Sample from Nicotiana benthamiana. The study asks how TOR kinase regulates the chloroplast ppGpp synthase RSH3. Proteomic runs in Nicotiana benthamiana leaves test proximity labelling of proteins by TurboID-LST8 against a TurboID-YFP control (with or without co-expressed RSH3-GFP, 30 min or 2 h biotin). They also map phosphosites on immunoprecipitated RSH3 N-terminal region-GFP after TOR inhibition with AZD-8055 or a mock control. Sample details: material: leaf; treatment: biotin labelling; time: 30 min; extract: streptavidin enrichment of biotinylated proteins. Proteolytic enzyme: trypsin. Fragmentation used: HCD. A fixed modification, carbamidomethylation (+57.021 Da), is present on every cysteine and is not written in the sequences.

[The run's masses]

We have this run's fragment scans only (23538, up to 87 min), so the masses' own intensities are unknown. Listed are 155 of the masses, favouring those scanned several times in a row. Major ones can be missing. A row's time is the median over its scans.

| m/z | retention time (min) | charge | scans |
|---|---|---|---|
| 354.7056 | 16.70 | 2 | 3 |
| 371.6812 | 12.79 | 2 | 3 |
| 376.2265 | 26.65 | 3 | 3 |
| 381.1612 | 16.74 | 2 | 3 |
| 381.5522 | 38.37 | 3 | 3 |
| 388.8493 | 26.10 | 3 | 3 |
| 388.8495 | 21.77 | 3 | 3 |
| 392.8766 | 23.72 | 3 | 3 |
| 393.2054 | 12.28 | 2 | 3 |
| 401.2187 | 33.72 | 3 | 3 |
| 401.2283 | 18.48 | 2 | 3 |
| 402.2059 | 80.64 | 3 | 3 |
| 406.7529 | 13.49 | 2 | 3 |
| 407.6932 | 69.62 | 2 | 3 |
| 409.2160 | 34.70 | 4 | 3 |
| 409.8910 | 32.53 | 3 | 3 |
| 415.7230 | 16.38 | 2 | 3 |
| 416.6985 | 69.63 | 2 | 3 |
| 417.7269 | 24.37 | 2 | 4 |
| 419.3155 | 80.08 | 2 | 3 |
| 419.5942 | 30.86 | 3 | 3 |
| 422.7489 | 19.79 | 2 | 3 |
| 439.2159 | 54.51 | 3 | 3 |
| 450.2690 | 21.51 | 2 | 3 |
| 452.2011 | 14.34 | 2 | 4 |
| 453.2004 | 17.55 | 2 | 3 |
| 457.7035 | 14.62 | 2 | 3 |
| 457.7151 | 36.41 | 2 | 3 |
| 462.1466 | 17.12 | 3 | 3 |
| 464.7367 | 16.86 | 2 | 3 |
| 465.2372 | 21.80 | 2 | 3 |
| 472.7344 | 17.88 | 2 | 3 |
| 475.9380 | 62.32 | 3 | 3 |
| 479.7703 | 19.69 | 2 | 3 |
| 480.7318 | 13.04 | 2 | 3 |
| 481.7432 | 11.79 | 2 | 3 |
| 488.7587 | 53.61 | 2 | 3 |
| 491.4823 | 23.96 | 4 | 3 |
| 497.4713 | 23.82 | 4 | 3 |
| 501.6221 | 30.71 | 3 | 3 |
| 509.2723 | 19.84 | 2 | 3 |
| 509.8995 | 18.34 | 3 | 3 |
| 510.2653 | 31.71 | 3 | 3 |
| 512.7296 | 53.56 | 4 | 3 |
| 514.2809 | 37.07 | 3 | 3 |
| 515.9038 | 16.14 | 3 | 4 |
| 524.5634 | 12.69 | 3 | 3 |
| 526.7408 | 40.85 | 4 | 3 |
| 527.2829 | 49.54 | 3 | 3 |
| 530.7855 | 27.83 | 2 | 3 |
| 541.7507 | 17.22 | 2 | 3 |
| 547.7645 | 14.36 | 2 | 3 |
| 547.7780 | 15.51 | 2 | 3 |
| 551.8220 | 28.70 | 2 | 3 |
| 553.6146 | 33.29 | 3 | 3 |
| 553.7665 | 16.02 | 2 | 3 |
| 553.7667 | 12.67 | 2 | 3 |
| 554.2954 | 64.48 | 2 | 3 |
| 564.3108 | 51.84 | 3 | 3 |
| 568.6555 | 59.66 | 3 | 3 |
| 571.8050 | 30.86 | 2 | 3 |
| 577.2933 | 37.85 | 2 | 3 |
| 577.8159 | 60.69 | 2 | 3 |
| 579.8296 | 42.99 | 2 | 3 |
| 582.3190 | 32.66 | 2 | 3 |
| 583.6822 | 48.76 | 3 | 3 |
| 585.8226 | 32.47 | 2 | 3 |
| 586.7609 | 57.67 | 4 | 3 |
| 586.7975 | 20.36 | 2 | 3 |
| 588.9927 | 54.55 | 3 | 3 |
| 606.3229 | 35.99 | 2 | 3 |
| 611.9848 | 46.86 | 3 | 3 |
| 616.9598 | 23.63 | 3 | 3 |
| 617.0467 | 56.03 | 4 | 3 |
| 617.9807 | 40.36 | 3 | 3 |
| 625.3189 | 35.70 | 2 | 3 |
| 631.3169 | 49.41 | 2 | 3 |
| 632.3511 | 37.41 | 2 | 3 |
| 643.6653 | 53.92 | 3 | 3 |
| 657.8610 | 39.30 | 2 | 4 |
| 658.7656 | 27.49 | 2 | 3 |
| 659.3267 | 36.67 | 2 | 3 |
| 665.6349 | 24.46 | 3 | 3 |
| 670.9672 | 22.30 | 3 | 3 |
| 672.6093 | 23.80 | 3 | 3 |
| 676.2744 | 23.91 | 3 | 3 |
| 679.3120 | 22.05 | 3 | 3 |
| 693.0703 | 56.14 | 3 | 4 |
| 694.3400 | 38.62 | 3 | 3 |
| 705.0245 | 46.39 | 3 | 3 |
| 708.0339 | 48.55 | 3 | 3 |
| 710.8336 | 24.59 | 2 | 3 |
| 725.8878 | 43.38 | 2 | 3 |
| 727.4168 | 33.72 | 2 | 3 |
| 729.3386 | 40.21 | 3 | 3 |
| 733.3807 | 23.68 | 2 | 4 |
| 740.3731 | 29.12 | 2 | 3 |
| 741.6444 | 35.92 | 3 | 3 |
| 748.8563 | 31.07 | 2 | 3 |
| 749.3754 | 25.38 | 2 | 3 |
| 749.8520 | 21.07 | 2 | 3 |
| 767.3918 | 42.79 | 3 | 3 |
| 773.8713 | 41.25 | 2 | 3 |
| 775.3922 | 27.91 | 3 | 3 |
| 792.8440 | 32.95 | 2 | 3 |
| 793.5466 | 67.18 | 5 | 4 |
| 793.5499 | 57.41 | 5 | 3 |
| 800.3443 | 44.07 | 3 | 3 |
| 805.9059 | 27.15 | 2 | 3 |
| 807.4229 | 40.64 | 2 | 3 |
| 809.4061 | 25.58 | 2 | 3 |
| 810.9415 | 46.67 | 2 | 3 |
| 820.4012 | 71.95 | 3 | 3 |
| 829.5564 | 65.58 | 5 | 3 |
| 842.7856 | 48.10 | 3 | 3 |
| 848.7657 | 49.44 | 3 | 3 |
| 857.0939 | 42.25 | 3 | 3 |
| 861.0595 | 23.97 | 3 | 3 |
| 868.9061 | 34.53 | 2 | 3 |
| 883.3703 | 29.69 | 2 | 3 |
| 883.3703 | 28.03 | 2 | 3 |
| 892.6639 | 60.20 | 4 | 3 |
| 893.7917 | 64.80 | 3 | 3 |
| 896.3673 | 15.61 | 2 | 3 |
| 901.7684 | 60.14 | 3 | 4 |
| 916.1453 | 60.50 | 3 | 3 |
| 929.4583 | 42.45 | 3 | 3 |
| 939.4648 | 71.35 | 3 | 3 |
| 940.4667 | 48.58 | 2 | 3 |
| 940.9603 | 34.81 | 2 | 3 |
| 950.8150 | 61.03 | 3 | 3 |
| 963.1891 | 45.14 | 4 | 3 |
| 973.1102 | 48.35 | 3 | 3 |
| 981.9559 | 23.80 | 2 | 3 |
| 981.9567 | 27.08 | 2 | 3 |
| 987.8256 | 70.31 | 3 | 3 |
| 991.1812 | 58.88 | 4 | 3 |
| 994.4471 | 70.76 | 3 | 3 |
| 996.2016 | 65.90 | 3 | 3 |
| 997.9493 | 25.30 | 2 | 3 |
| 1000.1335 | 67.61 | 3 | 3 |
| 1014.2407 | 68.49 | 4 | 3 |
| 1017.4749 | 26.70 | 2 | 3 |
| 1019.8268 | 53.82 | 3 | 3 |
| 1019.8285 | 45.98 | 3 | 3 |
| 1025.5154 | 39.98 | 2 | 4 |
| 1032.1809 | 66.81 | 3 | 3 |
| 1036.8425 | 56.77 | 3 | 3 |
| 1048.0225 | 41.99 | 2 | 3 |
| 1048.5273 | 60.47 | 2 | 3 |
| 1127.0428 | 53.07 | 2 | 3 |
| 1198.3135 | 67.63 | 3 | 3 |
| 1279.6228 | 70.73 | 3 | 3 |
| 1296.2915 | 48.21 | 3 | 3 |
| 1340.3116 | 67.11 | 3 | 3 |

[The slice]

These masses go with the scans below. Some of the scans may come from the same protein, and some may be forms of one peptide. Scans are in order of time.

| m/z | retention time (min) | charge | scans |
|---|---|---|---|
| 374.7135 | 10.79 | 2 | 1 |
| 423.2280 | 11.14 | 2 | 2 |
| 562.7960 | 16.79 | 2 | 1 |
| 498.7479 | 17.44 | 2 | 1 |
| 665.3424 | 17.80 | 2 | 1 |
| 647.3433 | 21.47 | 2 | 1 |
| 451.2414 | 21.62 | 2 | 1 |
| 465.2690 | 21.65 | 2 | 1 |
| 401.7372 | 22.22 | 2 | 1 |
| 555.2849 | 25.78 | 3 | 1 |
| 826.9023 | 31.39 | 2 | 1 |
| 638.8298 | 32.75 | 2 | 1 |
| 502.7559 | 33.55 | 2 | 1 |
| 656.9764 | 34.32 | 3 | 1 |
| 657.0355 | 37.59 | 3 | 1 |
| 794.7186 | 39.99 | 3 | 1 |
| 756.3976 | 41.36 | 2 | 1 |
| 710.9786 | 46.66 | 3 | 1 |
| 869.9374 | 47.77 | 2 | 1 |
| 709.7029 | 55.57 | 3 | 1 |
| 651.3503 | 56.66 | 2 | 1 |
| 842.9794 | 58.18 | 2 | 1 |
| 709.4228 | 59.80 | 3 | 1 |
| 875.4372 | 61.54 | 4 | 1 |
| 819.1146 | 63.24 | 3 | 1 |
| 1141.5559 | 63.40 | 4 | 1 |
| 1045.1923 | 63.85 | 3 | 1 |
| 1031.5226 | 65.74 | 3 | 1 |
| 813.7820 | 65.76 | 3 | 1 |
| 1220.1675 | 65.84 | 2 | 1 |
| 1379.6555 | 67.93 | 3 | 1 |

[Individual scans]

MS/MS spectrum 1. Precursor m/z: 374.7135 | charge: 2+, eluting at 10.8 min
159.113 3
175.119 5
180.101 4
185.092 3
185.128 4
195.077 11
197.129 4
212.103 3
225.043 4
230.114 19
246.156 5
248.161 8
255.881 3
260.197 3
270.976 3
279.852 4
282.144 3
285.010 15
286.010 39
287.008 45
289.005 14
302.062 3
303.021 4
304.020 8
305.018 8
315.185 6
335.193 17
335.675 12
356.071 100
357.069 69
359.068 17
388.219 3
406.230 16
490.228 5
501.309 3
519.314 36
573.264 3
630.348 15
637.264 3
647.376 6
Best match: TQLASTK - 99%
Source protein: a variant or close relative of 5-methyltetrahydropteroyltriglutamate--homocysteine S-methyltransferase (LOC107791827, A0A1S3ZYM9, Nicotiana tabacum)
Marked peaks: 248.161 is y2; 335.193 is y3; 406.230 is y4; 519.314 is y5; 647.376 is y6; 230.114 is b2; 388.219 is y4-H2O; 501.309 is y5-H2O; 630.348 is y6-NH3; 315.185 is y6-H2O++; 212.103 is b2-H2O

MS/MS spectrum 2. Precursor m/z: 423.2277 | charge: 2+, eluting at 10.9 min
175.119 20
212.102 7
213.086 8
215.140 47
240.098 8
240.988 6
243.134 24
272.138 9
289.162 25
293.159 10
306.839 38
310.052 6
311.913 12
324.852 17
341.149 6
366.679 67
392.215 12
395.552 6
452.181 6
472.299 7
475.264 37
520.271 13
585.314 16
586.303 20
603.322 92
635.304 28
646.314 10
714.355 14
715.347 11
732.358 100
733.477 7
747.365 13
Best match: IEQSVNR - 98%
Source protein: isoleucine--tRNA ligase (LOC107765258, A0A1S3XHC9, Nicotiana tabacum)
Marked peaks: 175.119 is y1; 289.162 is y2; 475.264 is y4; 603.322 is y5; 732.358 is y6; 243.134 is b2; 272.138 is y2-NH3; 585.314 is y5-H2O; 586.303 is y5-NH3; 293.159 is y5-H2O++; 714.355 is y6-H2O; 715.347 is y6-NH3; 215.140 is a2

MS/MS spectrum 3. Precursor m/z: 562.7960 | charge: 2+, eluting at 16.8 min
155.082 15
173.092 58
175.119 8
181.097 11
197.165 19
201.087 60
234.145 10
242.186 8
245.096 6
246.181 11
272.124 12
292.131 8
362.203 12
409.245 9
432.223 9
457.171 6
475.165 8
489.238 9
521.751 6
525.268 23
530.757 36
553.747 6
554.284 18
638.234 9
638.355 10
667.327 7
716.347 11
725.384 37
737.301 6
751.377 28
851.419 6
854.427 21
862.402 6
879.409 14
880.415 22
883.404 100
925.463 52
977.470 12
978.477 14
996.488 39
Best match: KISEEEYVK - 99%
Source protein: 5-methyltetrahydropteroyltriglutamate--homocysteine S-methyltransferase (LOC107791827, A0A1S3ZYM9, Nicotiana tabacum)
Marked peaks: 246.181 is y2; 409.245 is y3; 667.327 is y5; 883.404 is y7; 996.488 is y8; 242.186 is b2; 716.347 is b6; 879.409 is b7; 978.477 is b8; 851.419 is a7; 554.284 is precursor-NH3++; 475.165 is int(SEEE)

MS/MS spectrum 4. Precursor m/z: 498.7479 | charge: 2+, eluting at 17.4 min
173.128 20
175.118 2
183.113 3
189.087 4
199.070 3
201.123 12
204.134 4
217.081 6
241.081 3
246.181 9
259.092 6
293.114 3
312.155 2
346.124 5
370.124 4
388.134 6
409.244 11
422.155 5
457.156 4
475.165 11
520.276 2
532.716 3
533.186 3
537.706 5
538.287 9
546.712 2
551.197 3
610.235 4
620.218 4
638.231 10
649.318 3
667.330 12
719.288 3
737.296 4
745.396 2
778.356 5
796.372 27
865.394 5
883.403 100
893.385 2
Relative to scan 3, the neutral mass is about 128.10 Da lighter. The peaks in common include that scan's y2, y3, y5 and y7.
Best match: ISEEEYVK - 99%
Source protein: 5-methyltetrahydropteroyltriglutamate--homocysteine S-methyltransferase (LOC107791827, A0A1S3ZYM9, Nicotiana tabacum)
Marked peaks: 246.181 is y2; 409.244 is y3; 538.287 is y4; 667.330 is y5; 796.372 is y6; 883.403 is y7; 201.123 is b2; 520.276 is y4-H2O; 649.318 is y5-H2O; 778.356 is y6-H2O; 865.394 is y7-H2O; 183.113 is b2-H2O; 312.155 is b3-H2O; 173.128 is a2; 189.087 is int(SE-CO); 199.070 is int(SE-H2O); 217.081 is int(SE); 241.081 is int(EE-H2O); 259.092 is int(EE); 293.114 is int(EY); 346.124 is int(SEE); 370.124 is int(EEE-H2O); 388.134 is int(EEE); 422.155 is int(EEY); 475.165 is int(SEEE); 551.197 is int(EEEY)

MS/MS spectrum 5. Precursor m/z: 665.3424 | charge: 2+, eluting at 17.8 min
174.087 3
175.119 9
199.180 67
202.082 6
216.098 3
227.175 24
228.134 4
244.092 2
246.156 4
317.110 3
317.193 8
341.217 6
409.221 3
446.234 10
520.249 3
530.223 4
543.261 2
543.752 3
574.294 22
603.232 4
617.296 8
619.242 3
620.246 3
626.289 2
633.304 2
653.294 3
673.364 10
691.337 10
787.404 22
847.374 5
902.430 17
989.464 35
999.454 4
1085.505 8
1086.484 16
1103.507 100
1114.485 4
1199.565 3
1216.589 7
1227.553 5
Best match: IINSDNVQEAAR - 99%
Source protein: Glucose-1-phosphate adenylyltransferase (LOC104219530, A0A1U7W2P2, Nicotiana sylvestris)
Marked peaks: 175.119 is y1; 246.156 is y2; 317.193 is y3; 446.234 is y4; 574.294 is y5; 673.364 is y6; 787.404 is y7; 902.430 is y8; 989.464 is y9; 1103.507 is y10; 1216.589 is y11; 227.175 is b2; 341.217 is b3; 1085.505 is y10-H2O; 1086.484 is y10-NH3; 1199.565 is y11-NH3; 199.180 is a2; 174.087 is int(NS-CO); 202.082 is int(NS); 228.134 is int(IN); 317.110 is int(NSD)

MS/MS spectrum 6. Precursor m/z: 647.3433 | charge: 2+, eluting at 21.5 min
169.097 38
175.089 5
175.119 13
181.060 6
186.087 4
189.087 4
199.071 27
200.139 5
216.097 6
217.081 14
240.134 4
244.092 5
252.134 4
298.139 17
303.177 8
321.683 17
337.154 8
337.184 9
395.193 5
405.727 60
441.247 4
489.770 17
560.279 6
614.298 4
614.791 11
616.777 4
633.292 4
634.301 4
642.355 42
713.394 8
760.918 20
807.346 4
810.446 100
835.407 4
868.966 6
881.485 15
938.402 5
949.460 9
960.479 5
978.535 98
Best match: ESVPAPAPIEQR - 99%
Source protein: L-galactono-1,4-lactone dehydrogenase, mitochondrial (LOC104221614, A0A1U7W9S8, Nicotiana sylvestris)
Marked peaks: 175.119 is y1; 303.177 is y2; 642.355 is y5; 713.394 is y6; 810.446 is y7; 405.727 is y7++; 881.485 is y8; 441.247 is y8++; 978.535 is y9; 489.770 is y9++; 217.081 is b2; 199.071 is b2-H2O; 298.139 is b3-H2O; 395.193 is b4-H2O; 189.087 is a2; 169.097 is int(PA); 240.134 is int(APA); 337.184 is int(PAPA)

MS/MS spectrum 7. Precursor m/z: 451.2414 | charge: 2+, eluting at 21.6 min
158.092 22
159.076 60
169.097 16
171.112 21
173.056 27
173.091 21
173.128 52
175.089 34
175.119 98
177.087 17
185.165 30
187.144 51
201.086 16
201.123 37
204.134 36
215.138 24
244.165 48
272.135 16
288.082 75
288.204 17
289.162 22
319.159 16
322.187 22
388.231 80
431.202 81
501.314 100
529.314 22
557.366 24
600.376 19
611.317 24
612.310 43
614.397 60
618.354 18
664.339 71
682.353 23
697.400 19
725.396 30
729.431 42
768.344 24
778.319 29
Best match: DGDLLVNR - 99%
Source protein: Mitogen-activated protein kinase kinase SIPKK (SIPKK, A0A1S4CGX4, Nicotiana tabacum)
Marked peaks: 175.119 is y1; 289.162 is y2; 388.231 is y3; 501.314 is y4; 614.397 is y5; 729.431 is y6; 173.056 is b2; 288.082 is b3; 158.092 is y1-NH3; 272.135 is y2-NH3

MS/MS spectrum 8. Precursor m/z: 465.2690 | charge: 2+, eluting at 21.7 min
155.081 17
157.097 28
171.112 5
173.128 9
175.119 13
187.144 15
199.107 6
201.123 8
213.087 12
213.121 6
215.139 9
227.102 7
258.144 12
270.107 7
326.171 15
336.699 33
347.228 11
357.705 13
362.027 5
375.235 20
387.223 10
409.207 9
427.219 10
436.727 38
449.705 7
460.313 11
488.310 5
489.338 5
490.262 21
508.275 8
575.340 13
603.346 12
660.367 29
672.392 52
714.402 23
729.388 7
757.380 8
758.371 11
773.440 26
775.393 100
Best match: GVTPDITVK - 99%
Source protein: Small ribosomal subunit protein uS7cz/uS7cy (rps7-A, Q3C1M8, Nicotiana sylvestris)
Marked peaks: 347.228 is y3; 460.313 is y4; 575.340 is y5; 672.392 is y6; 336.699 is y6++; 773.440 is y7; 387.223 is y7++; 157.097 is b2; 258.144 is b3; 326.171 is int(PDI); 427.219 is int(TPDI)

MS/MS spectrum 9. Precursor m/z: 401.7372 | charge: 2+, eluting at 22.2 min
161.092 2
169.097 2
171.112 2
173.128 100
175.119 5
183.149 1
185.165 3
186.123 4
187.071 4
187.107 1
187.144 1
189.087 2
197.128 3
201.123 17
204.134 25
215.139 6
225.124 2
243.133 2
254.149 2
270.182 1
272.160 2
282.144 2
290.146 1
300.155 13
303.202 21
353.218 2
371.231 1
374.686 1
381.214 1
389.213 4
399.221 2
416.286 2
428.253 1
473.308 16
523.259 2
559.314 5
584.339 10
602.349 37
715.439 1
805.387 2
Best match: SLEGIVGK - 99%
Source protein: 5-methyltetrahydropteroyltriglutamate--homocysteine S-methyltransferase (LOC107791827, A0A1S3ZYM9, Nicotiana tabacum)
Marked peaks: 204.134 is y2; 303.202 is y3; 416.286 is y4; 473.308 is y5; 602.349 is y6; 715.439 is y7; 201.123 is b2; 186.123 is y2-H2O; 187.107 is y2-NH3; 584.339 is y6-H2O; 173.128 is a2; 171.112 is int(GI); 187.071 is int(EG); 215.139 is int(LE-CO); 225.124 is int(LE-H2O); 243.133 is int(LE); 270.182 is int(GIV); 282.144 is int(LEG-H2O); 300.155 is int(LEG); 399.221 is int(EGIV)

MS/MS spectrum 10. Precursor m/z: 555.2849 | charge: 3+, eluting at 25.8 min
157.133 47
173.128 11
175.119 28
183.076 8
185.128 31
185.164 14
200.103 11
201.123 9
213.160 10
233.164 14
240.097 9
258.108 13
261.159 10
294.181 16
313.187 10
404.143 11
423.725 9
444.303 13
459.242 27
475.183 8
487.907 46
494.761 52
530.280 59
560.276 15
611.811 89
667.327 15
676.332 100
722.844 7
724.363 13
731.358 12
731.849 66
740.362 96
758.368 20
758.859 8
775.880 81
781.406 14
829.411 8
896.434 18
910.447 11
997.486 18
Best match: LAQEYAAAASEDLRR - 99%
Source protein: Rubisco accumulation factor 2, chloroplastic-like (LOC104216542, A0A1U7VEY2, Nicotiana sylvestris)
Marked peaks: 175.119 is y1; 444.303 is y3; 423.725 is y7++; 459.242 is y8++; 494.761 is y9++; 530.280 is y10++; 611.811 is y11++; 740.362 is y13++; 775.880 is y14++; 185.128 is b2; 313.187 is b3; 676.332 is b6; 829.411 is y7-NH3; 667.327 is y12-H2O++; 731.358 is y13-H2O++; 731.849 is y13-NH3++; 157.133 is a2; 200.103 is int(AQ); 240.097 is int(QE-H2O); 258.108 is int(QE)

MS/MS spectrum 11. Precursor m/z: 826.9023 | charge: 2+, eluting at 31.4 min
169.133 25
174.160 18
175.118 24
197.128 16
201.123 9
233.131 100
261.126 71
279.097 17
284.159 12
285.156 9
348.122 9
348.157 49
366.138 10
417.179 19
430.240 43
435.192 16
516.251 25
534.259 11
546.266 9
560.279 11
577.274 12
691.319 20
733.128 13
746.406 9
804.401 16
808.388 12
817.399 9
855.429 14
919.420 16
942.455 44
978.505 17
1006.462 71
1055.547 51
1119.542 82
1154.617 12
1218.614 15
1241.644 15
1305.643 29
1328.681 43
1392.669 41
Best match: M(ox)ISSVLSDINM(ox)PSAR - 99%
Source protein: AAA-ATPase At3g50940 (LOC107777233, A0A1S3YKD5, Nicotiana tabacum)
Marked peaks: 175.118 is y1; 430.240 is y4; 577.274 is y5; 691.319 is y6; 804.401 is y7; 919.420 is y8; 1006.462 is y9; 1119.542 is y10; 560.279 is y10++; 1218.614 is y11; 1305.643 is y12; 1392.669 is y13; 261.126 is b2; 348.157 is b3; 435.192 is b4; 534.259 is b5; 855.429 is y8-CH4SO; 942.455 is y9-CH4SO; 1055.547 is y10-CH4SO; 1154.617 is y11-CH4SO; 1241.644 is y12-CH4SO; 1328.681 is y13-CH4SO; 197.128 is b2-CH4SO; 284.159 is b3-CH4SO; 417.179 is b4-H2O; 516.251 is b5-H2O; 233.131 is a2; 201.123 is int(IS)

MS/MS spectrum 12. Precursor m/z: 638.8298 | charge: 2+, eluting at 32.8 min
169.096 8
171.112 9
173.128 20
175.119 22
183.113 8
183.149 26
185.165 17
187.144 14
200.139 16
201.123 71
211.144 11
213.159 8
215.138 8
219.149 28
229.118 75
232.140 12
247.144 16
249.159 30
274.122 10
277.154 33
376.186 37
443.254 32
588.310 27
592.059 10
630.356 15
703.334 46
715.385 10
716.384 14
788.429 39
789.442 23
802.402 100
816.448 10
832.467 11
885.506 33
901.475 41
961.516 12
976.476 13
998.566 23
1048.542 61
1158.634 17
Best match: VEFVVDNLEGR - 99%
Source protein: Ferredoxin-thioredoxin reductase, variable chain (LOC107825900, A0A1S4D4V1, Nicotiana tabacum)
Marked peaks: 175.119 is y1; 232.140 is y2; 588.310 is y5; 703.334 is y6; 802.402 is y7; 901.475 is y8; 1048.542 is y9; 229.118 is b2; 376.186 is b3; 201.123 is a2; 219.149 is int(FV-CO); 247.144 is int(FV)

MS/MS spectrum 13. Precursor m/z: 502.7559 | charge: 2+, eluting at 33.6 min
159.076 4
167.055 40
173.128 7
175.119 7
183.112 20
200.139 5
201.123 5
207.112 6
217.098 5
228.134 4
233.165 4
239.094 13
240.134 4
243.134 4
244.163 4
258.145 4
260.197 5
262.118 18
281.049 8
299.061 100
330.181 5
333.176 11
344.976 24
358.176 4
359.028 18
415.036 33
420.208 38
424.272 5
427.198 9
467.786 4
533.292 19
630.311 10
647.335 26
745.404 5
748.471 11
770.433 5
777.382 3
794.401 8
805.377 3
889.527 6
Best match: (pyro)-QVFNISGEK - 99%
Source protein: Chloroplast stem-loop binding protein of 41 kDa b, chloroplastic (LOC107782473, A0A1S3Z334, Nicotiana tabacum)
Marked peaks: 333.176 is y3; 420.208 is y4; 533.292 is y5; 647.335 is y6; 794.401 is y7; 358.176 is b3; 258.145 is y2-H2O; 630.311 is y6-NH3; 777.382 is y7-NH3; 183.112 is a2; 330.181 is a3

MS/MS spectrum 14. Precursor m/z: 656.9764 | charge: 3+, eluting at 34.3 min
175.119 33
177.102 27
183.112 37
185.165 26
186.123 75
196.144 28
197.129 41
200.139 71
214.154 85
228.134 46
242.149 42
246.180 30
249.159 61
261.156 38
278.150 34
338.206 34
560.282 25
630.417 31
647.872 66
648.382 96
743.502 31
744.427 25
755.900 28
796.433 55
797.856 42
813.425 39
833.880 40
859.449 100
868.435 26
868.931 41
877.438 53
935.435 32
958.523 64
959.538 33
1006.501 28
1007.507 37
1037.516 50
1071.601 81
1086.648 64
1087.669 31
Best match: VGFANEDNDGHFTATFVK - 60%
Source protein: Fasciclin-like arabinogalactan protein 2 (LOC104245259, A0A1U7Y4V6, Nicotiana sylvestris), if the peptide is right
Marked peaks: 246.180 is y2; 197.129 is y3++; 797.856 is y14++; 935.435 is y17++; 648.382 is y6-H2O; 796.433 is y7-NH3

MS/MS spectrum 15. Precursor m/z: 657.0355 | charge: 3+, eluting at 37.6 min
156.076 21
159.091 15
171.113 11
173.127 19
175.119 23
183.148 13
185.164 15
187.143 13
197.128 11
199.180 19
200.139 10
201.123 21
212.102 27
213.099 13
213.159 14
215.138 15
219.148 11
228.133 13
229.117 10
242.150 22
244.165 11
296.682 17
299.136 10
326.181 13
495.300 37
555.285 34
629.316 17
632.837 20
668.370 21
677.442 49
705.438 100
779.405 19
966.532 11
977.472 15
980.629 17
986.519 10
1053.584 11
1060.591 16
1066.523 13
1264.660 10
Best match: AGRPIPIPNSGLQITQLGH - 99%
Source protein: Chloroplast stem-loop binding protein of 41 kDa b, chloroplastic (LOC107782473, A0A1S3Z334, Nicotiana tabacum)
Marked peaks: 156.076 is y1; 213.099 is y2; 326.181 is y3; 555.285 is y5; 668.370 is y6; 966.532 is y9; 1053.584 is y10; 1264.660 is y12; 632.837 is y12++; 495.300 is b5; 296.682 is b6++; 705.438 is b7; 1060.591 is b11; 779.405 is y7-NH3; 677.442 is a7; 171.113 is int(GL); 187.143 is int(IT-CO); 197.128 is int(IT-H2O); 212.102 is int(PN); 215.138 is int(IT); 242.150 is int(LQ); 299.136 is int(PNS)

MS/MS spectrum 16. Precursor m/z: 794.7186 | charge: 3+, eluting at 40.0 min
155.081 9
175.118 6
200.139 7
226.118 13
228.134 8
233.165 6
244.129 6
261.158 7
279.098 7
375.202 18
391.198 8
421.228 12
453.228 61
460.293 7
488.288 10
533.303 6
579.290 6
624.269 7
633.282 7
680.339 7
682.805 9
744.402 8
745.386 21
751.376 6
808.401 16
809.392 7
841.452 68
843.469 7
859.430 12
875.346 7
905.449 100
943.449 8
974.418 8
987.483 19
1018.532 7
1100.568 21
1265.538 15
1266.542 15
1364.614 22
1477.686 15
Best match: DKFPGANDFGSEVIPGATSLGM(ox)R - 90%
Source protein: Glucose-1-phosphate adenylyltransferase (LOC104219530, A0A1U7W2P2, Nicotiana sylvestris)
Marked peaks: 175.118 is y1; 579.290 is y5; 680.339 is y6; 751.376 is y7; 808.401 is y8; 905.449 is y9; 453.228 is y9++; 1018.532 is y10; 244.129 is b2; 391.198 is b3; 1265.538 is b12; 633.282 is b12++; 1364.614 is b13; 682.805 is b13++; 1477.686 is b14; 744.402 is y8-CH4SO; 841.452 is y9-CH4SO; 421.228 is y9-CH4SO++; 1100.568 is y11-NH3; 987.483 is y20-H2O++; 226.118 is b2-H2O; 624.269 is b12-H2O++; 155.081 is int(PG); 1266.542 is b12 isotope

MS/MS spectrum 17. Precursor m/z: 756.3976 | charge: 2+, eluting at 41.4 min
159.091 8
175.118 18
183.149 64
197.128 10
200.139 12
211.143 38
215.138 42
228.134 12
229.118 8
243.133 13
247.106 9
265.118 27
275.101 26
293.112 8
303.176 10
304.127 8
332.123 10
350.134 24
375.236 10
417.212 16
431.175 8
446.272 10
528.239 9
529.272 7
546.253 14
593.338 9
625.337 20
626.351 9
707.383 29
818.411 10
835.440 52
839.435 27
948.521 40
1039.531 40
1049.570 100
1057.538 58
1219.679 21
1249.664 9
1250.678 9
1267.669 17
Best match: EYGITLQNFASIR - 99%
Source protein: L-galactono-1,4-lactone dehydrogenase, mitochondrial (LOC104221614, A0A1U7W9S8, Nicotiana sylvestris)
Marked peaks: 175.118 is y1; 375.236 is y3; 446.272 is y4; 593.338 is y5; 707.383 is y6; 835.440 is y7; 948.521 is y8; 1049.570 is y9; 1219.679 is y11; 293.112 is b2; 350.134 is b3; 818.411 is y7-NH3; 275.101 is b2-H2O; 332.123 is b3-H2O; 546.253 is b5-H2O; 265.118 is a2; 197.128 is int(IT-H2O); 215.138 is int(IT)

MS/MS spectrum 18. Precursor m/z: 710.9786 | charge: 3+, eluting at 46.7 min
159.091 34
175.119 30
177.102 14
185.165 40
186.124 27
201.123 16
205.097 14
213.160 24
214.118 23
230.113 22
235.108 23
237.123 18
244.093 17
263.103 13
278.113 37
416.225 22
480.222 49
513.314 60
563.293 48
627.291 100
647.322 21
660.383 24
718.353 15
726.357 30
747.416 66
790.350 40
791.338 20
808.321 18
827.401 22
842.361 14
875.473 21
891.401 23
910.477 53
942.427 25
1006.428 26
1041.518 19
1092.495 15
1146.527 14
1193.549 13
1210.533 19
Best match: YNWTGGEIGFDTYFSM(ox)AR - 99%
Source protein: 5-methyltetrahydropteroyltriglutamate--homocysteine S-methyltransferase (LOC107791827, A0A1S3ZYM9, Nicotiana tabacum)
Marked peaks: 175.119 is y1; 480.222 is y4; 627.291 is y5; 790.350 is y6; 891.401 is y7; 1006.428 is y8; 278.113 is b2; 808.321 is b7; 416.225 is y4-CH4SO; 563.293 is y5-CH4SO; 726.357 is y6-CH4SO; 827.401 is y7-CH4SO; 942.427 is y8-CH4SO; 244.093 is int(GGE); 159.091 is immonium W

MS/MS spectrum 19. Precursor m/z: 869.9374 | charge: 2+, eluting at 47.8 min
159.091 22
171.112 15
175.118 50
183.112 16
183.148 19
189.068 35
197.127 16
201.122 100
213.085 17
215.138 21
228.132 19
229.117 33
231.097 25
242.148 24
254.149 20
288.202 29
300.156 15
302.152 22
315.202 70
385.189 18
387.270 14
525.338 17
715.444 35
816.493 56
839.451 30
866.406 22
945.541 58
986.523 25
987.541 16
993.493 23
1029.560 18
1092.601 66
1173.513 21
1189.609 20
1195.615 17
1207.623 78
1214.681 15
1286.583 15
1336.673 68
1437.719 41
Best match: MGLTEDFETSLQVLR - 99%
Source protein: Sugar transporter ERD6-like 4 (LOC104238630, A0A1U7XH02, Nicotiana sylvestris)
Marked peaks: 175.118 is y1; 288.202 is y2; 387.270 is y3; 715.444 is y6; 816.493 is y7; 945.541 is y8; 1092.601 is y9; 1207.623 is y10; 1336.673 is y11; 1437.719 is y12; 189.068 is b2; 302.152 is b3; 1189.609 is y10-H2O; 385.189 is b4-H2O; 171.112 is int(GL); 183.112 is int(SL-H2O); 197.127 is int(LT-H2O); 201.122 is int(SL); 213.085 is int(TE-H2O); 215.138 is int(LT); 228.132 is int(QV); 231.097 is int(TE); 242.148 is int(LQ)

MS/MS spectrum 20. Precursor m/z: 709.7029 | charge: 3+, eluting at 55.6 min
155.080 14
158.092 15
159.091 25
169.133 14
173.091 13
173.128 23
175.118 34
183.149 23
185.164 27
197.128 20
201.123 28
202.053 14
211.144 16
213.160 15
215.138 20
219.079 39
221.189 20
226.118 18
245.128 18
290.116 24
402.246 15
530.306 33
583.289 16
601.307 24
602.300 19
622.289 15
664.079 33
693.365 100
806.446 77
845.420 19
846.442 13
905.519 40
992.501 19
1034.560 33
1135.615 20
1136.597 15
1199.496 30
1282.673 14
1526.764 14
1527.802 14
Best match: AM(ox)APLTPFFTEVLYQNLR - 99%
Source protein: isoleucine--tRNA ligase (LOC107765258, A0A1S3XHC9, Nicotiana tabacum)
Marked peaks: 175.118 is y1; 402.246 is y3; 530.306 is y4; 693.365 is y5; 806.446 is y6; 905.519 is y7; 1034.560 is y8; 1135.615 is y9; 1282.673 is y10; 219.079 is b2; 290.116 is b3; 601.307 is b6; 845.420 is b8; 992.501 is b9; 158.092 is y1-NH3; 155.080 is b2-CH4SO; 226.118 is b3-CH4SO; 583.289 is b6-H2O; 183.149 is int(PL-CO); 185.164 is int(VL-CO); 197.128 is int(LT-H2O); 211.144 is int(PL); 213.160 is int(VL); 215.138 is int(LT); 245.128 is int(PF); 622.289 is int(PFFTE)

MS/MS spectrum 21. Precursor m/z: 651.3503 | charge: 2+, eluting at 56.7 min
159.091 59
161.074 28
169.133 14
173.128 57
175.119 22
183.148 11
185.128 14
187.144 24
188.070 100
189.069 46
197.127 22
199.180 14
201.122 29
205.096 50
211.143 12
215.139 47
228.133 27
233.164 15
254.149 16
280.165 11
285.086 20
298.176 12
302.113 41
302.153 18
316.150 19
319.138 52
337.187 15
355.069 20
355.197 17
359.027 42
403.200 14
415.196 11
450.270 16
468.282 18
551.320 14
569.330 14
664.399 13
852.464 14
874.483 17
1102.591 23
Best match: GMLTGPVTILNW - 90%
Source protein: 5-methyltetrahydropteroyltriglutamate--homocysteine S-methyltransferase (LOC107791827, A0A1S3ZYM9, Nicotiana tabacum)
Marked peaks: 205.096 is y1; 319.138 is y2; 189.069 is b2; 302.153 is b3; 403.200 is b4; 302.113 is y2-NH3; 415.196 is y3-NH3; 852.464 is b9-H2O; 161.074 is a2; 254.149 is int(GPV); 280.165 is int(PVT-H2O); 298.176 is int(PVT); 355.197 is int(TGPV); 159.091 is immonium W

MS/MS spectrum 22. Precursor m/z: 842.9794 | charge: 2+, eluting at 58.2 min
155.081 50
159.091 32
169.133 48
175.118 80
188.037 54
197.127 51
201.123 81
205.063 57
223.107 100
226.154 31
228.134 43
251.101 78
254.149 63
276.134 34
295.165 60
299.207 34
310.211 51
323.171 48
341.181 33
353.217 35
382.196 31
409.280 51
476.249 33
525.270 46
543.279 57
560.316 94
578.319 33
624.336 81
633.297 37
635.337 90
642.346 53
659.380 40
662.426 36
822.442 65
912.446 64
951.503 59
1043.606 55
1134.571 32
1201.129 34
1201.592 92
Best match: GLGVDTVPVLVGPVSYL - 90%
Source protein: 5-methyltetrahydropteroyltriglutamate--homocysteine S-methyltransferase (LOC107791827, A0A1S3ZYM9, Nicotiana tabacum)
Marked peaks: 295.165 is y2; 382.196 is y3; 578.319 is y5; 635.337 is y6; 1043.606 is y10; 228.134 is b3; 543.279 is b6; 642.346 is b7; 560.316 is y5-H2O; 525.270 is b6-H2O; 624.336 is b7-H2O; 254.149 is int(VGP); 310.211 is int(PVL); 341.181 is int(GPVS); 353.217 is int(VGPV); 409.280 is int(VPVL)

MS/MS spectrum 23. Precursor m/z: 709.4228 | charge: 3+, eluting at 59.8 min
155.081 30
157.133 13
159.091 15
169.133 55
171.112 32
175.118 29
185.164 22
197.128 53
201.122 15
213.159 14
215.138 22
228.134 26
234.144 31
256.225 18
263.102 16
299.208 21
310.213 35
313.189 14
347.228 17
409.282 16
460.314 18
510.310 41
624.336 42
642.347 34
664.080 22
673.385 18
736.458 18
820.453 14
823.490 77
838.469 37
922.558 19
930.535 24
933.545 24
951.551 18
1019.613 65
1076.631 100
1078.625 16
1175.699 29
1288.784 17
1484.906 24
Relative to scan 22, this peptide measures about 441.30 Da heavier. Recurring here: that scan's b3 and b7. Moved by the same mass: that scan's y2 to 736.458 (y6 here), y3 to 823.490 (y7 here), y5 to 1019.613 (y9 here), y6 to 1076.631 (y10 here), y10 to 1484.906 (y14 here).
Best match: GLGVDTVPVLVGPVSYLLLSK - 99%
Source protein: 5-methyltetrahydropteroyltriglutamate--homocysteine S-methyltransferase (LOC107791827, A0A1S3ZYM9, Nicotiana tabacum)
Marked peaks: 234.144 is y2; 347.228 is y3; 460.314 is y4; 736.458 is y6; 823.490 is y7; 922.558 is y8; 1019.613 is y9; 510.310 is y9++; 1076.631 is y10; 1175.699 is y11; 1288.784 is y12; 1484.906 is y14; 171.112 is b2; 228.134 is b3; 642.347 is b7; 838.469 is b9; 951.551 is b10; 624.336 is b7-H2O; 820.453 is b9-H2O; 933.545 is b10-H2O; 155.081 is int(GP); 169.133 is int(VP-CO); 185.164 is int(VL-CO); 197.128 is int(VP); 201.122 is int(TV); 213.159 is int(VL); 310.213 is int(PVL); 409.282 is int(VPVL)

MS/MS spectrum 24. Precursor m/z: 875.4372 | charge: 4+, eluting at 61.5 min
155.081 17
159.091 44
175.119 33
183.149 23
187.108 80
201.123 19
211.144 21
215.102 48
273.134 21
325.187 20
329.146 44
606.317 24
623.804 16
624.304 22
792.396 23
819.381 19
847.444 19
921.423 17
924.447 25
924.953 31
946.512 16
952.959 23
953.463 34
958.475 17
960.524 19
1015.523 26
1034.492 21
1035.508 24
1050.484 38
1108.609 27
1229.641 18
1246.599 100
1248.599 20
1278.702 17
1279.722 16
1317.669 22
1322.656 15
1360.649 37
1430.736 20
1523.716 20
Best match: DVNWTSVRPVYIYGPLNYNPVEEWFFHR selected as M+1 - 99%
Source protein: Chloroplast stem-loop binding protein of 41 kDa b, chloroplastic (LOC107782473, A0A1S3Z334, Nicotiana tabacum)
Marked peaks: 175.119 is y1; 606.317 is y4; 792.396 is y5; 1050.484 is y7; 1246.599 is y9; 623.804 is y9++; 1360.649 is y10; 1523.716 is y11; 819.381 is y12++; 924.447 is y14++; 952.959 is y15++; 1034.492 is y16++; 215.102 is b2; 329.146 is b3; 958.475 is b8; 1317.669 is b11; 1430.736 is b12; 187.108 is a2; 155.081 is int(GP); 183.149 is int(PL-CO); 211.144 is int(PL); 325.187 is int(PLN); 159.091 is immonium W; 624.304 is y9++ isotope; 924.953 is y14++ isotope; 953.463 is y15++ isotope

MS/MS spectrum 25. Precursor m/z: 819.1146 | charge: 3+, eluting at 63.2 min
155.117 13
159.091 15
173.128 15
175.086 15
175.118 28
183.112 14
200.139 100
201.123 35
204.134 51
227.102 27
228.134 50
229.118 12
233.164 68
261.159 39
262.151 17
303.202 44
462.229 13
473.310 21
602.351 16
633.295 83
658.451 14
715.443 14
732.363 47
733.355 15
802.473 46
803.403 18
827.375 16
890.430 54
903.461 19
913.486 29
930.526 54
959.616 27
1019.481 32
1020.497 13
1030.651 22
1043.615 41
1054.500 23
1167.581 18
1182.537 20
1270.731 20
Best match: NIW(ox)ANDLAASLNLLQSLEGIVGK - 35%
Source protein: 5-methyltetrahydropteroyltriglutamate--homocysteine S-methyltransferase (LOC107791827, A0A1S3ZYM9, Nicotiana tabacum), if the peptide is right
Marked peaks: 204.134 is y2; 303.202 is y3; 473.310 is y5; 602.351 is y6; 715.443 is y7; 802.473 is y8; 930.526 is y9; 1043.615 is y10; 1270.731 is y12; 228.134 is b2; 913.486 is y9-NH3; 1054.500 is b10-H2O; 1167.581 is b11-H2O; 200.139 is a2; 173.128 is int(SL-CO); 183.112 is int(SL-H2O); 201.123 is int(SL); 229.118 is int(DL); 159.091 is immonium W

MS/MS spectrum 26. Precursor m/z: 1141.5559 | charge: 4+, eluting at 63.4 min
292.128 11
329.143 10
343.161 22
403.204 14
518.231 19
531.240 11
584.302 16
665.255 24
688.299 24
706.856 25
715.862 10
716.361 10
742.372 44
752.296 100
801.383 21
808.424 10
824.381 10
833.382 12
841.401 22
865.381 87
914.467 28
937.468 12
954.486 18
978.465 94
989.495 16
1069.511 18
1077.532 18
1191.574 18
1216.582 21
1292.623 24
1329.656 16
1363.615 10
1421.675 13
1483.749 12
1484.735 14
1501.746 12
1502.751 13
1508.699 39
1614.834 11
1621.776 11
Best match: VDSLTDEIKFFKCLYEGEITQIQSHISDTSIVLSM(ox)DNNR selected as M+1 - 50%
Marked peaks: 403.204 is y3; 518.231 is y4; 752.296 is y6; 865.381 is y7; 1077.532 is y9; 688.299 is y6-CH4SO; 801.383 is y7-CH4SO; 1363.615 is y12-NH3

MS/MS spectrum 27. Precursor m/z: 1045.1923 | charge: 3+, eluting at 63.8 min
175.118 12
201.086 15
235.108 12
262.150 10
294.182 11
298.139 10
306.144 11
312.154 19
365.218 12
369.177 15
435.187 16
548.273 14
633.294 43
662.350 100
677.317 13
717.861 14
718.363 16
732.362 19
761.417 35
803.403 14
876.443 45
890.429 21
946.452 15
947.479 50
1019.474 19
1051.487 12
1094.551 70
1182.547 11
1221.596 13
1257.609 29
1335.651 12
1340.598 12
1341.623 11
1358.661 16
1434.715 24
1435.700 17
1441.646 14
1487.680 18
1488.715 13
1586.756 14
Best match: AYAELESSLSGLNVIVETYFADVPAEAFK - 99%
Source protein: 5-methyltetrahydropteroyltriglutamate--homocysteine S-methyltransferase (LOC107791827, A0A1S3ZYM9, Nicotiana tabacum)
Marked peaks: 294.182 is y2; 365.218 is y3; 662.350 is y6; 761.417 is y7; 876.443 is y8; 947.479 is y9; 1094.551 is y10; 1257.609 is y11; 1358.661 is y12; 1487.680 is y13; 1586.756 is y14; 235.108 is b2; 306.144 is b3; 435.187 is b4; 548.273 is b5; 677.317 is b6; 1051.487 is b10; 1221.596 is b12; 1335.651 is b13; 1434.715 is b14; 1341.623 is y12-NH3; 946.452 is b9-H2O; 201.086 is int(AE); 298.139 is int(PAE); 312.154 is int(DVP); 369.177 is int(PAEA)

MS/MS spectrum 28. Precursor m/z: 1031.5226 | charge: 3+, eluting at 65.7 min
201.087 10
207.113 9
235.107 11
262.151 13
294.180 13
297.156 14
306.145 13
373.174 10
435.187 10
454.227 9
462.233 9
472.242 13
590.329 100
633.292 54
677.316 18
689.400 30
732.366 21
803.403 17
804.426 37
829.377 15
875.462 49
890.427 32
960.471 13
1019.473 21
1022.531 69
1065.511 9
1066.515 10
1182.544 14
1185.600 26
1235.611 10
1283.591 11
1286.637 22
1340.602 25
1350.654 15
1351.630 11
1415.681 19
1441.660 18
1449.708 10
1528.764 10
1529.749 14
Best match: AYAELESTLSGLDVLIETYFADVPAGAFK selected as M+2 - 99%
Source protein: a variant or close relative of 5-methyltetrahydropteroyltriglutamate--homocysteine S-methyltransferase (LOC107791827, A0A1S3ZYM9, Nicotiana tabacum)
Marked peaks: 294.180 is y2; 590.329 is y6; 689.400 is y7; 804.426 is y8; 875.462 is y9; 1022.531 is y10; 1185.600 is y11; 1286.637 is y12; 1415.681 is y13; 1528.764 is y14; 235.107 is b2; 306.145 is b3; 435.187 is b4; 677.316 is b6; 1065.511 is b10; 1235.611 is b12; 1350.654 is b13; 1449.708 is b14; 960.471 is b9-H2O; 207.113 is a2; 201.087 is int(AE); 297.156 is int(PAGA); 373.174 is int(SGLD); 1066.515 is b10 isotope

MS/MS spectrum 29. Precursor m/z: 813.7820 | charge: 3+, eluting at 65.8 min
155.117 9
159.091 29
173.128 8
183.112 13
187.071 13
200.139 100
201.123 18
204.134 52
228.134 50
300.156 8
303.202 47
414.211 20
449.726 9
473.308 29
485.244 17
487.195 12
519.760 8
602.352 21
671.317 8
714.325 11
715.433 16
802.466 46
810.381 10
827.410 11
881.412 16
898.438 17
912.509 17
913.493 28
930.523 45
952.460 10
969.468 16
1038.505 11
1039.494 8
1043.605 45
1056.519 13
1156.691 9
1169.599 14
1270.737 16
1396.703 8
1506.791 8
Against scan 9, the neutral mass is about 1636.86 Da heavier. Recurring here: that scan's y2, y3, y5, y6 and y7.
Best match: NIWANDLAASLNLLQSLEGIVGK - 99%
Source protein: 5-methyltetrahydropteroyltriglutamate--homocysteine S-methyltransferase (LOC107791827, A0A1S3ZYM9, Nicotiana tabacum)
Marked peaks: 204.134 is y2; 303.202 is y3; 473.308 is y5; 602.352 is y6; 715.433 is y7; 802.466 is y8; 930.523 is y9; 1043.605 is y10; 1156.691 is y11; 1270.737 is y12; 228.134 is b2; 414.211 is b3; 485.244 is b4; 714.325 is b6; 827.410 is b7; 898.438 is b8; 969.468 is b9; 1056.519 is b10; 1169.599 is b11; 1396.703 is b13; 912.509 is y9-H2O; 913.493 is y9-NH3; 810.381 is b7-NH3; 881.412 is b8-NH3; 952.460 is b9-NH3; 1038.505 is b10-H2O; 1039.494 is b10-NH3; 200.139 is a2; 173.128 is int(SL-CO); 183.112 is int(SL-H2O); 187.071 is int(EG); 201.123 is int(SL); 300.156 is int(DLA); 487.195 is int(WAND); 159.091 is immonium W

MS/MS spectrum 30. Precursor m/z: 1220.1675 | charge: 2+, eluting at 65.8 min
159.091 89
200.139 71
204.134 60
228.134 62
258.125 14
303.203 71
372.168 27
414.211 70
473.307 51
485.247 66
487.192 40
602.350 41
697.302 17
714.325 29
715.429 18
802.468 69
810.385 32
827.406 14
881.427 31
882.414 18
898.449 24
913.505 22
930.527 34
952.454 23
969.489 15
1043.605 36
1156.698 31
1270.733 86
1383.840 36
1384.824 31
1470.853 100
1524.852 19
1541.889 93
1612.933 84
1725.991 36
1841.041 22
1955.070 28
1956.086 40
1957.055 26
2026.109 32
The same neutral mass as scan 29, at another charge and at about the same time. Shared peaks include scan 29's y5, y6, y7, y8, y9, y10, y11 and y12.
Best match: NIWANDLAASLNLLQSLEGIVGK - 99%
Source protein: 5-methyltetrahydropteroyltriglutamate--homocysteine S-methyltransferase (LOC107791827, A0A1S3ZYM9, Nicotiana tabacum)
Marked peaks: 204.134 is y2; 303.203 is y3; 473.307 is y5; 602.350 is y6; 715.429 is y7; 802.468 is y8; 930.527 is y9; 1043.605 is y10; 1156.698 is y11; 1270.733 is y12; 1383.840 is y13; 1470.853 is y14; 1541.889 is y15; 1612.933 is y16; 1725.991 is y17; 1841.041 is y18; 1955.070 is y19; 2026.109 is y20; 228.134 is b2; 414.211 is b3; 485.247 is b4; 714.325 is b6; 827.406 is b7; 898.449 is b8; 969.489 is b9; 913.505 is y9-NH3; 1524.852 is y15-NH3; 697.302 is b6-NH3; 810.385 is b7-NH3; 881.427 is b8-NH3; 952.454 is b9-NH3; 200.139 is a2; 258.125 is int(WA); 372.168 is int(WAN); 487.192 is int(WAND); 159.091 is immonium W; 1956.086 is y19 isotope

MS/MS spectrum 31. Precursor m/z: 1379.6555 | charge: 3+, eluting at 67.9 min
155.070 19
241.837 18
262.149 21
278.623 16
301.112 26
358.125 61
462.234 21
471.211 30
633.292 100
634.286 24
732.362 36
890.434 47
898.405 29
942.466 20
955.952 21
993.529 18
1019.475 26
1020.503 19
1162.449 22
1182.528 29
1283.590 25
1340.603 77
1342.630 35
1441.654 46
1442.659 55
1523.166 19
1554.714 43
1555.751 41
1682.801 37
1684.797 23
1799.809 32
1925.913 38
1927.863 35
Best match: no confident match

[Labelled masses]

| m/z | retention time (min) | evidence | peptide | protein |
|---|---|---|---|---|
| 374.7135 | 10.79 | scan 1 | TQLASTK | a variant or close relative of 5-methyltetrahydropteroyltriglutamate--homocysteine S-methyltransferase (A0A1S3ZYM9) |
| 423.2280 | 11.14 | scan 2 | IEQSVNR | isoleucine--tRNA ligase (A0A1S3XHC9) |
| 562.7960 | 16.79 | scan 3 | KISEEEYVK | 5-methyltetrahydropteroyltriglutamate--homocysteine S-methyltransferase (A0A1S3ZYM9) |
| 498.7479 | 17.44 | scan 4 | ISEEEYVK | 5-methyltetrahydropteroyltriglutamate--homocysteine S-methyltransferase (A0A1S3ZYM9) |
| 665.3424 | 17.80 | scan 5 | IINSDNVQEAAR | Glucose-1-phosphate adenylyltransferase (A0A1U7W2P2) |
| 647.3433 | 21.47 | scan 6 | ESVPAPAPIEQR | L-galactono-1,4-lactone dehydrogenase, mitochondrial (A0A1U7W9S8) |
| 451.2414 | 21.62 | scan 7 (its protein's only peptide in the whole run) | DGDLLVNR | SIPKK (rests on one peptide) |
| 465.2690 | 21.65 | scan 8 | GVTPDITVK | rps7-A |
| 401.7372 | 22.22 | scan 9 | SLEGIVGK | 5-methyltetrahydropteroyltriglutamate--homocysteine S-methyltransferase (A0A1S3ZYM9) |
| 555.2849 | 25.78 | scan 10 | LAQEYAAAASEDLRR | Rubisco accumulation factor 2, chloroplastic-like (A0A1U7VEY2) |
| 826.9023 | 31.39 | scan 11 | M(ox)ISSVLSDINM(ox)PSAR | AAA-ATPase At3g50940 (A0A1S3YKD5) |
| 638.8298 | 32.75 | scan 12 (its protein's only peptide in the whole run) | VEFVVDNLEGR | Ferredoxin-thioredoxin reductase, variable chain (A0A1S4D4V1) (rests on one peptide) |
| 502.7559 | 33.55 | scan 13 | (pyro)-QVFNISGEK | Chloroplast stem-loop binding protein of 41 kDa b, chloroplastic (A0A1S3Z334) |
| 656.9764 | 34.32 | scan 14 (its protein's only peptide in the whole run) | VGFANEDNDGHFTATFVK (uncertain) | Fasciclin-like arabinogalactan protein 2 (A0A1U7Y4V6), if the peptide is right (rests on one peptide) |
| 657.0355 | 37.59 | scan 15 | AGRPIPIPNSGLQITQLGH | Chloroplast stem-loop binding protein of 41 kDa b, chloroplastic (A0A1S3Z334) |
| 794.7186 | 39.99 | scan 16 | DKFPGANDFGSEVIPGATSLGM(ox)R | Glucose-1-phosphate adenylyltransferase (A0A1U7W2P2) |
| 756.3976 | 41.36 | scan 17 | EYGITLQNFASIR | L-galactono-1,4-lactone dehydrogenase, mitochondrial (A0A1U7W9S8) |
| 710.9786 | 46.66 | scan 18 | YNWTGGEIGFDTYFSM(ox)AR | 5-methyltetrahydropteroyltriglutamate--homocysteine S-methyltransferase (A0A1S3ZYM9) |
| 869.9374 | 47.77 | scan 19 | MGLTEDFETSLQVLR | Sugar transporter ERD6-like 4 (A0A1U7XH02) |
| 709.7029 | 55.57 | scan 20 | AM(ox)APLTPFFTEVLYQNLR | isoleucine--tRNA ligase (A0A1S3XHC9) |
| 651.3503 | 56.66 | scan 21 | GMLTGPVTILNW | 5-methyltetrahydropteroyltriglutamate--homocysteine S-methyltransferase (A0A1S3ZYM9) |
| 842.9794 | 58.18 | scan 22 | GLGVDTVPVLVGPVSYL | 5-methyltetrahydropteroyltriglutamate--homocysteine S-methyltransferase (A0A1S3ZYM9) |
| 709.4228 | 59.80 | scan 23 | GLGVDTVPVLVGPVSYLLLSK | 5-methyltetrahydropteroyltriglutamate--homocysteine S-methyltransferase (A0A1S3ZYM9) |
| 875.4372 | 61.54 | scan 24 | DVNWTSVRPVYIYGPLNYNPVEEWFFHR selected as M+1 | Chloroplast stem-loop binding protein of 41 kDa b, chloroplastic (A0A1S3Z334) |
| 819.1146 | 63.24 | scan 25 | NIW(ox)ANDLAASLNLLQSLEGIVGK (only a guess) | 5-methyltetrahydropteroyltriglutamate--homocysteine S-methyltransferase (A0A1S3ZYM9), if the peptide is right |
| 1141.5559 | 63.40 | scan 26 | VDSLTDEIKFFKCLYEGEITQIQSHISDTSIVLSM(ox)DNNR selected as M+1 (uncertain) | - |
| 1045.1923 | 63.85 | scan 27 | AYAELESSLSGLNVIVETYFADVPAEAFK | 5-methyltetrahydropteroyltriglutamate--homocysteine S-methyltransferase (A0A1S3ZYM9) |
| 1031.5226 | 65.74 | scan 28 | AYAELESTLSGLDVLIETYFADVPAGAFK selected as M+2 | a variant or close relative of 5-methyltetrahydropteroyltriglutamate--homocysteine S-methyltransferase (A0A1S3ZYM9) |
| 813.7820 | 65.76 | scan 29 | NIWANDLAASLNLLQSLEGIVGK | 5-methyltetrahydropteroyltriglutamate--homocysteine S-methyltransferase (A0A1S3ZYM9) |
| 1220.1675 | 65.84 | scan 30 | NIWANDLAASLNLLQSLEGIVGK | 5-methyltetrahydropteroyltriglutamate--homocysteine S-methyltransferase (A0A1S3ZYM9) |
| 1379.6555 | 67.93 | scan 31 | unlabelled | - |

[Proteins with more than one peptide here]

- Scans 1, 3, 4, 9, 18, 21, 22, 23, 27, 28, 29 and 30: 11 peptides of 5-methyltetrahydropteroyltriglutamate--homocysteine S-methyltransferase (LOC107791827, A0A1S3ZYM9, Nicotiana tabacum) or of its close relatives. Scan 25 may belong here too.
- Scans 2 and 20: 2 peptides of isoleucine--tRNA ligase (LOC107765258, A0A1S3XHC9, Nicotiana tabacum). These scans cover residues 802-819 and 845-851 of its 1182 residues.
- Scans 5 and 16: 2 peptides of Glucose-1-phosphate adenylyltransferase (LOC104219530, A0A1U7W2P2, Nicotiana sylvestris). These scans cover residues 315-337 and 483-494 of its 520 residues.
- Scans 6 and 17: 2 peptides of L-galactono-1,4-lactone dehydrogenase, mitochondrial (LOC104221614, A0A1U7W9S8, Nicotiana sylvestris). These scans cover residues 189-201 and 459-470 of its 592 residues.
- Scans 13, 15 and 24: 3 peptides of Chloroplast stem-loop binding protein of 41 kDa b, chloroplastic (LOC107782473, A0A1S3Z334, Nicotiana tabacum). These scans cover residues 201-228, 231-249 and 269-277 of its 374 residues.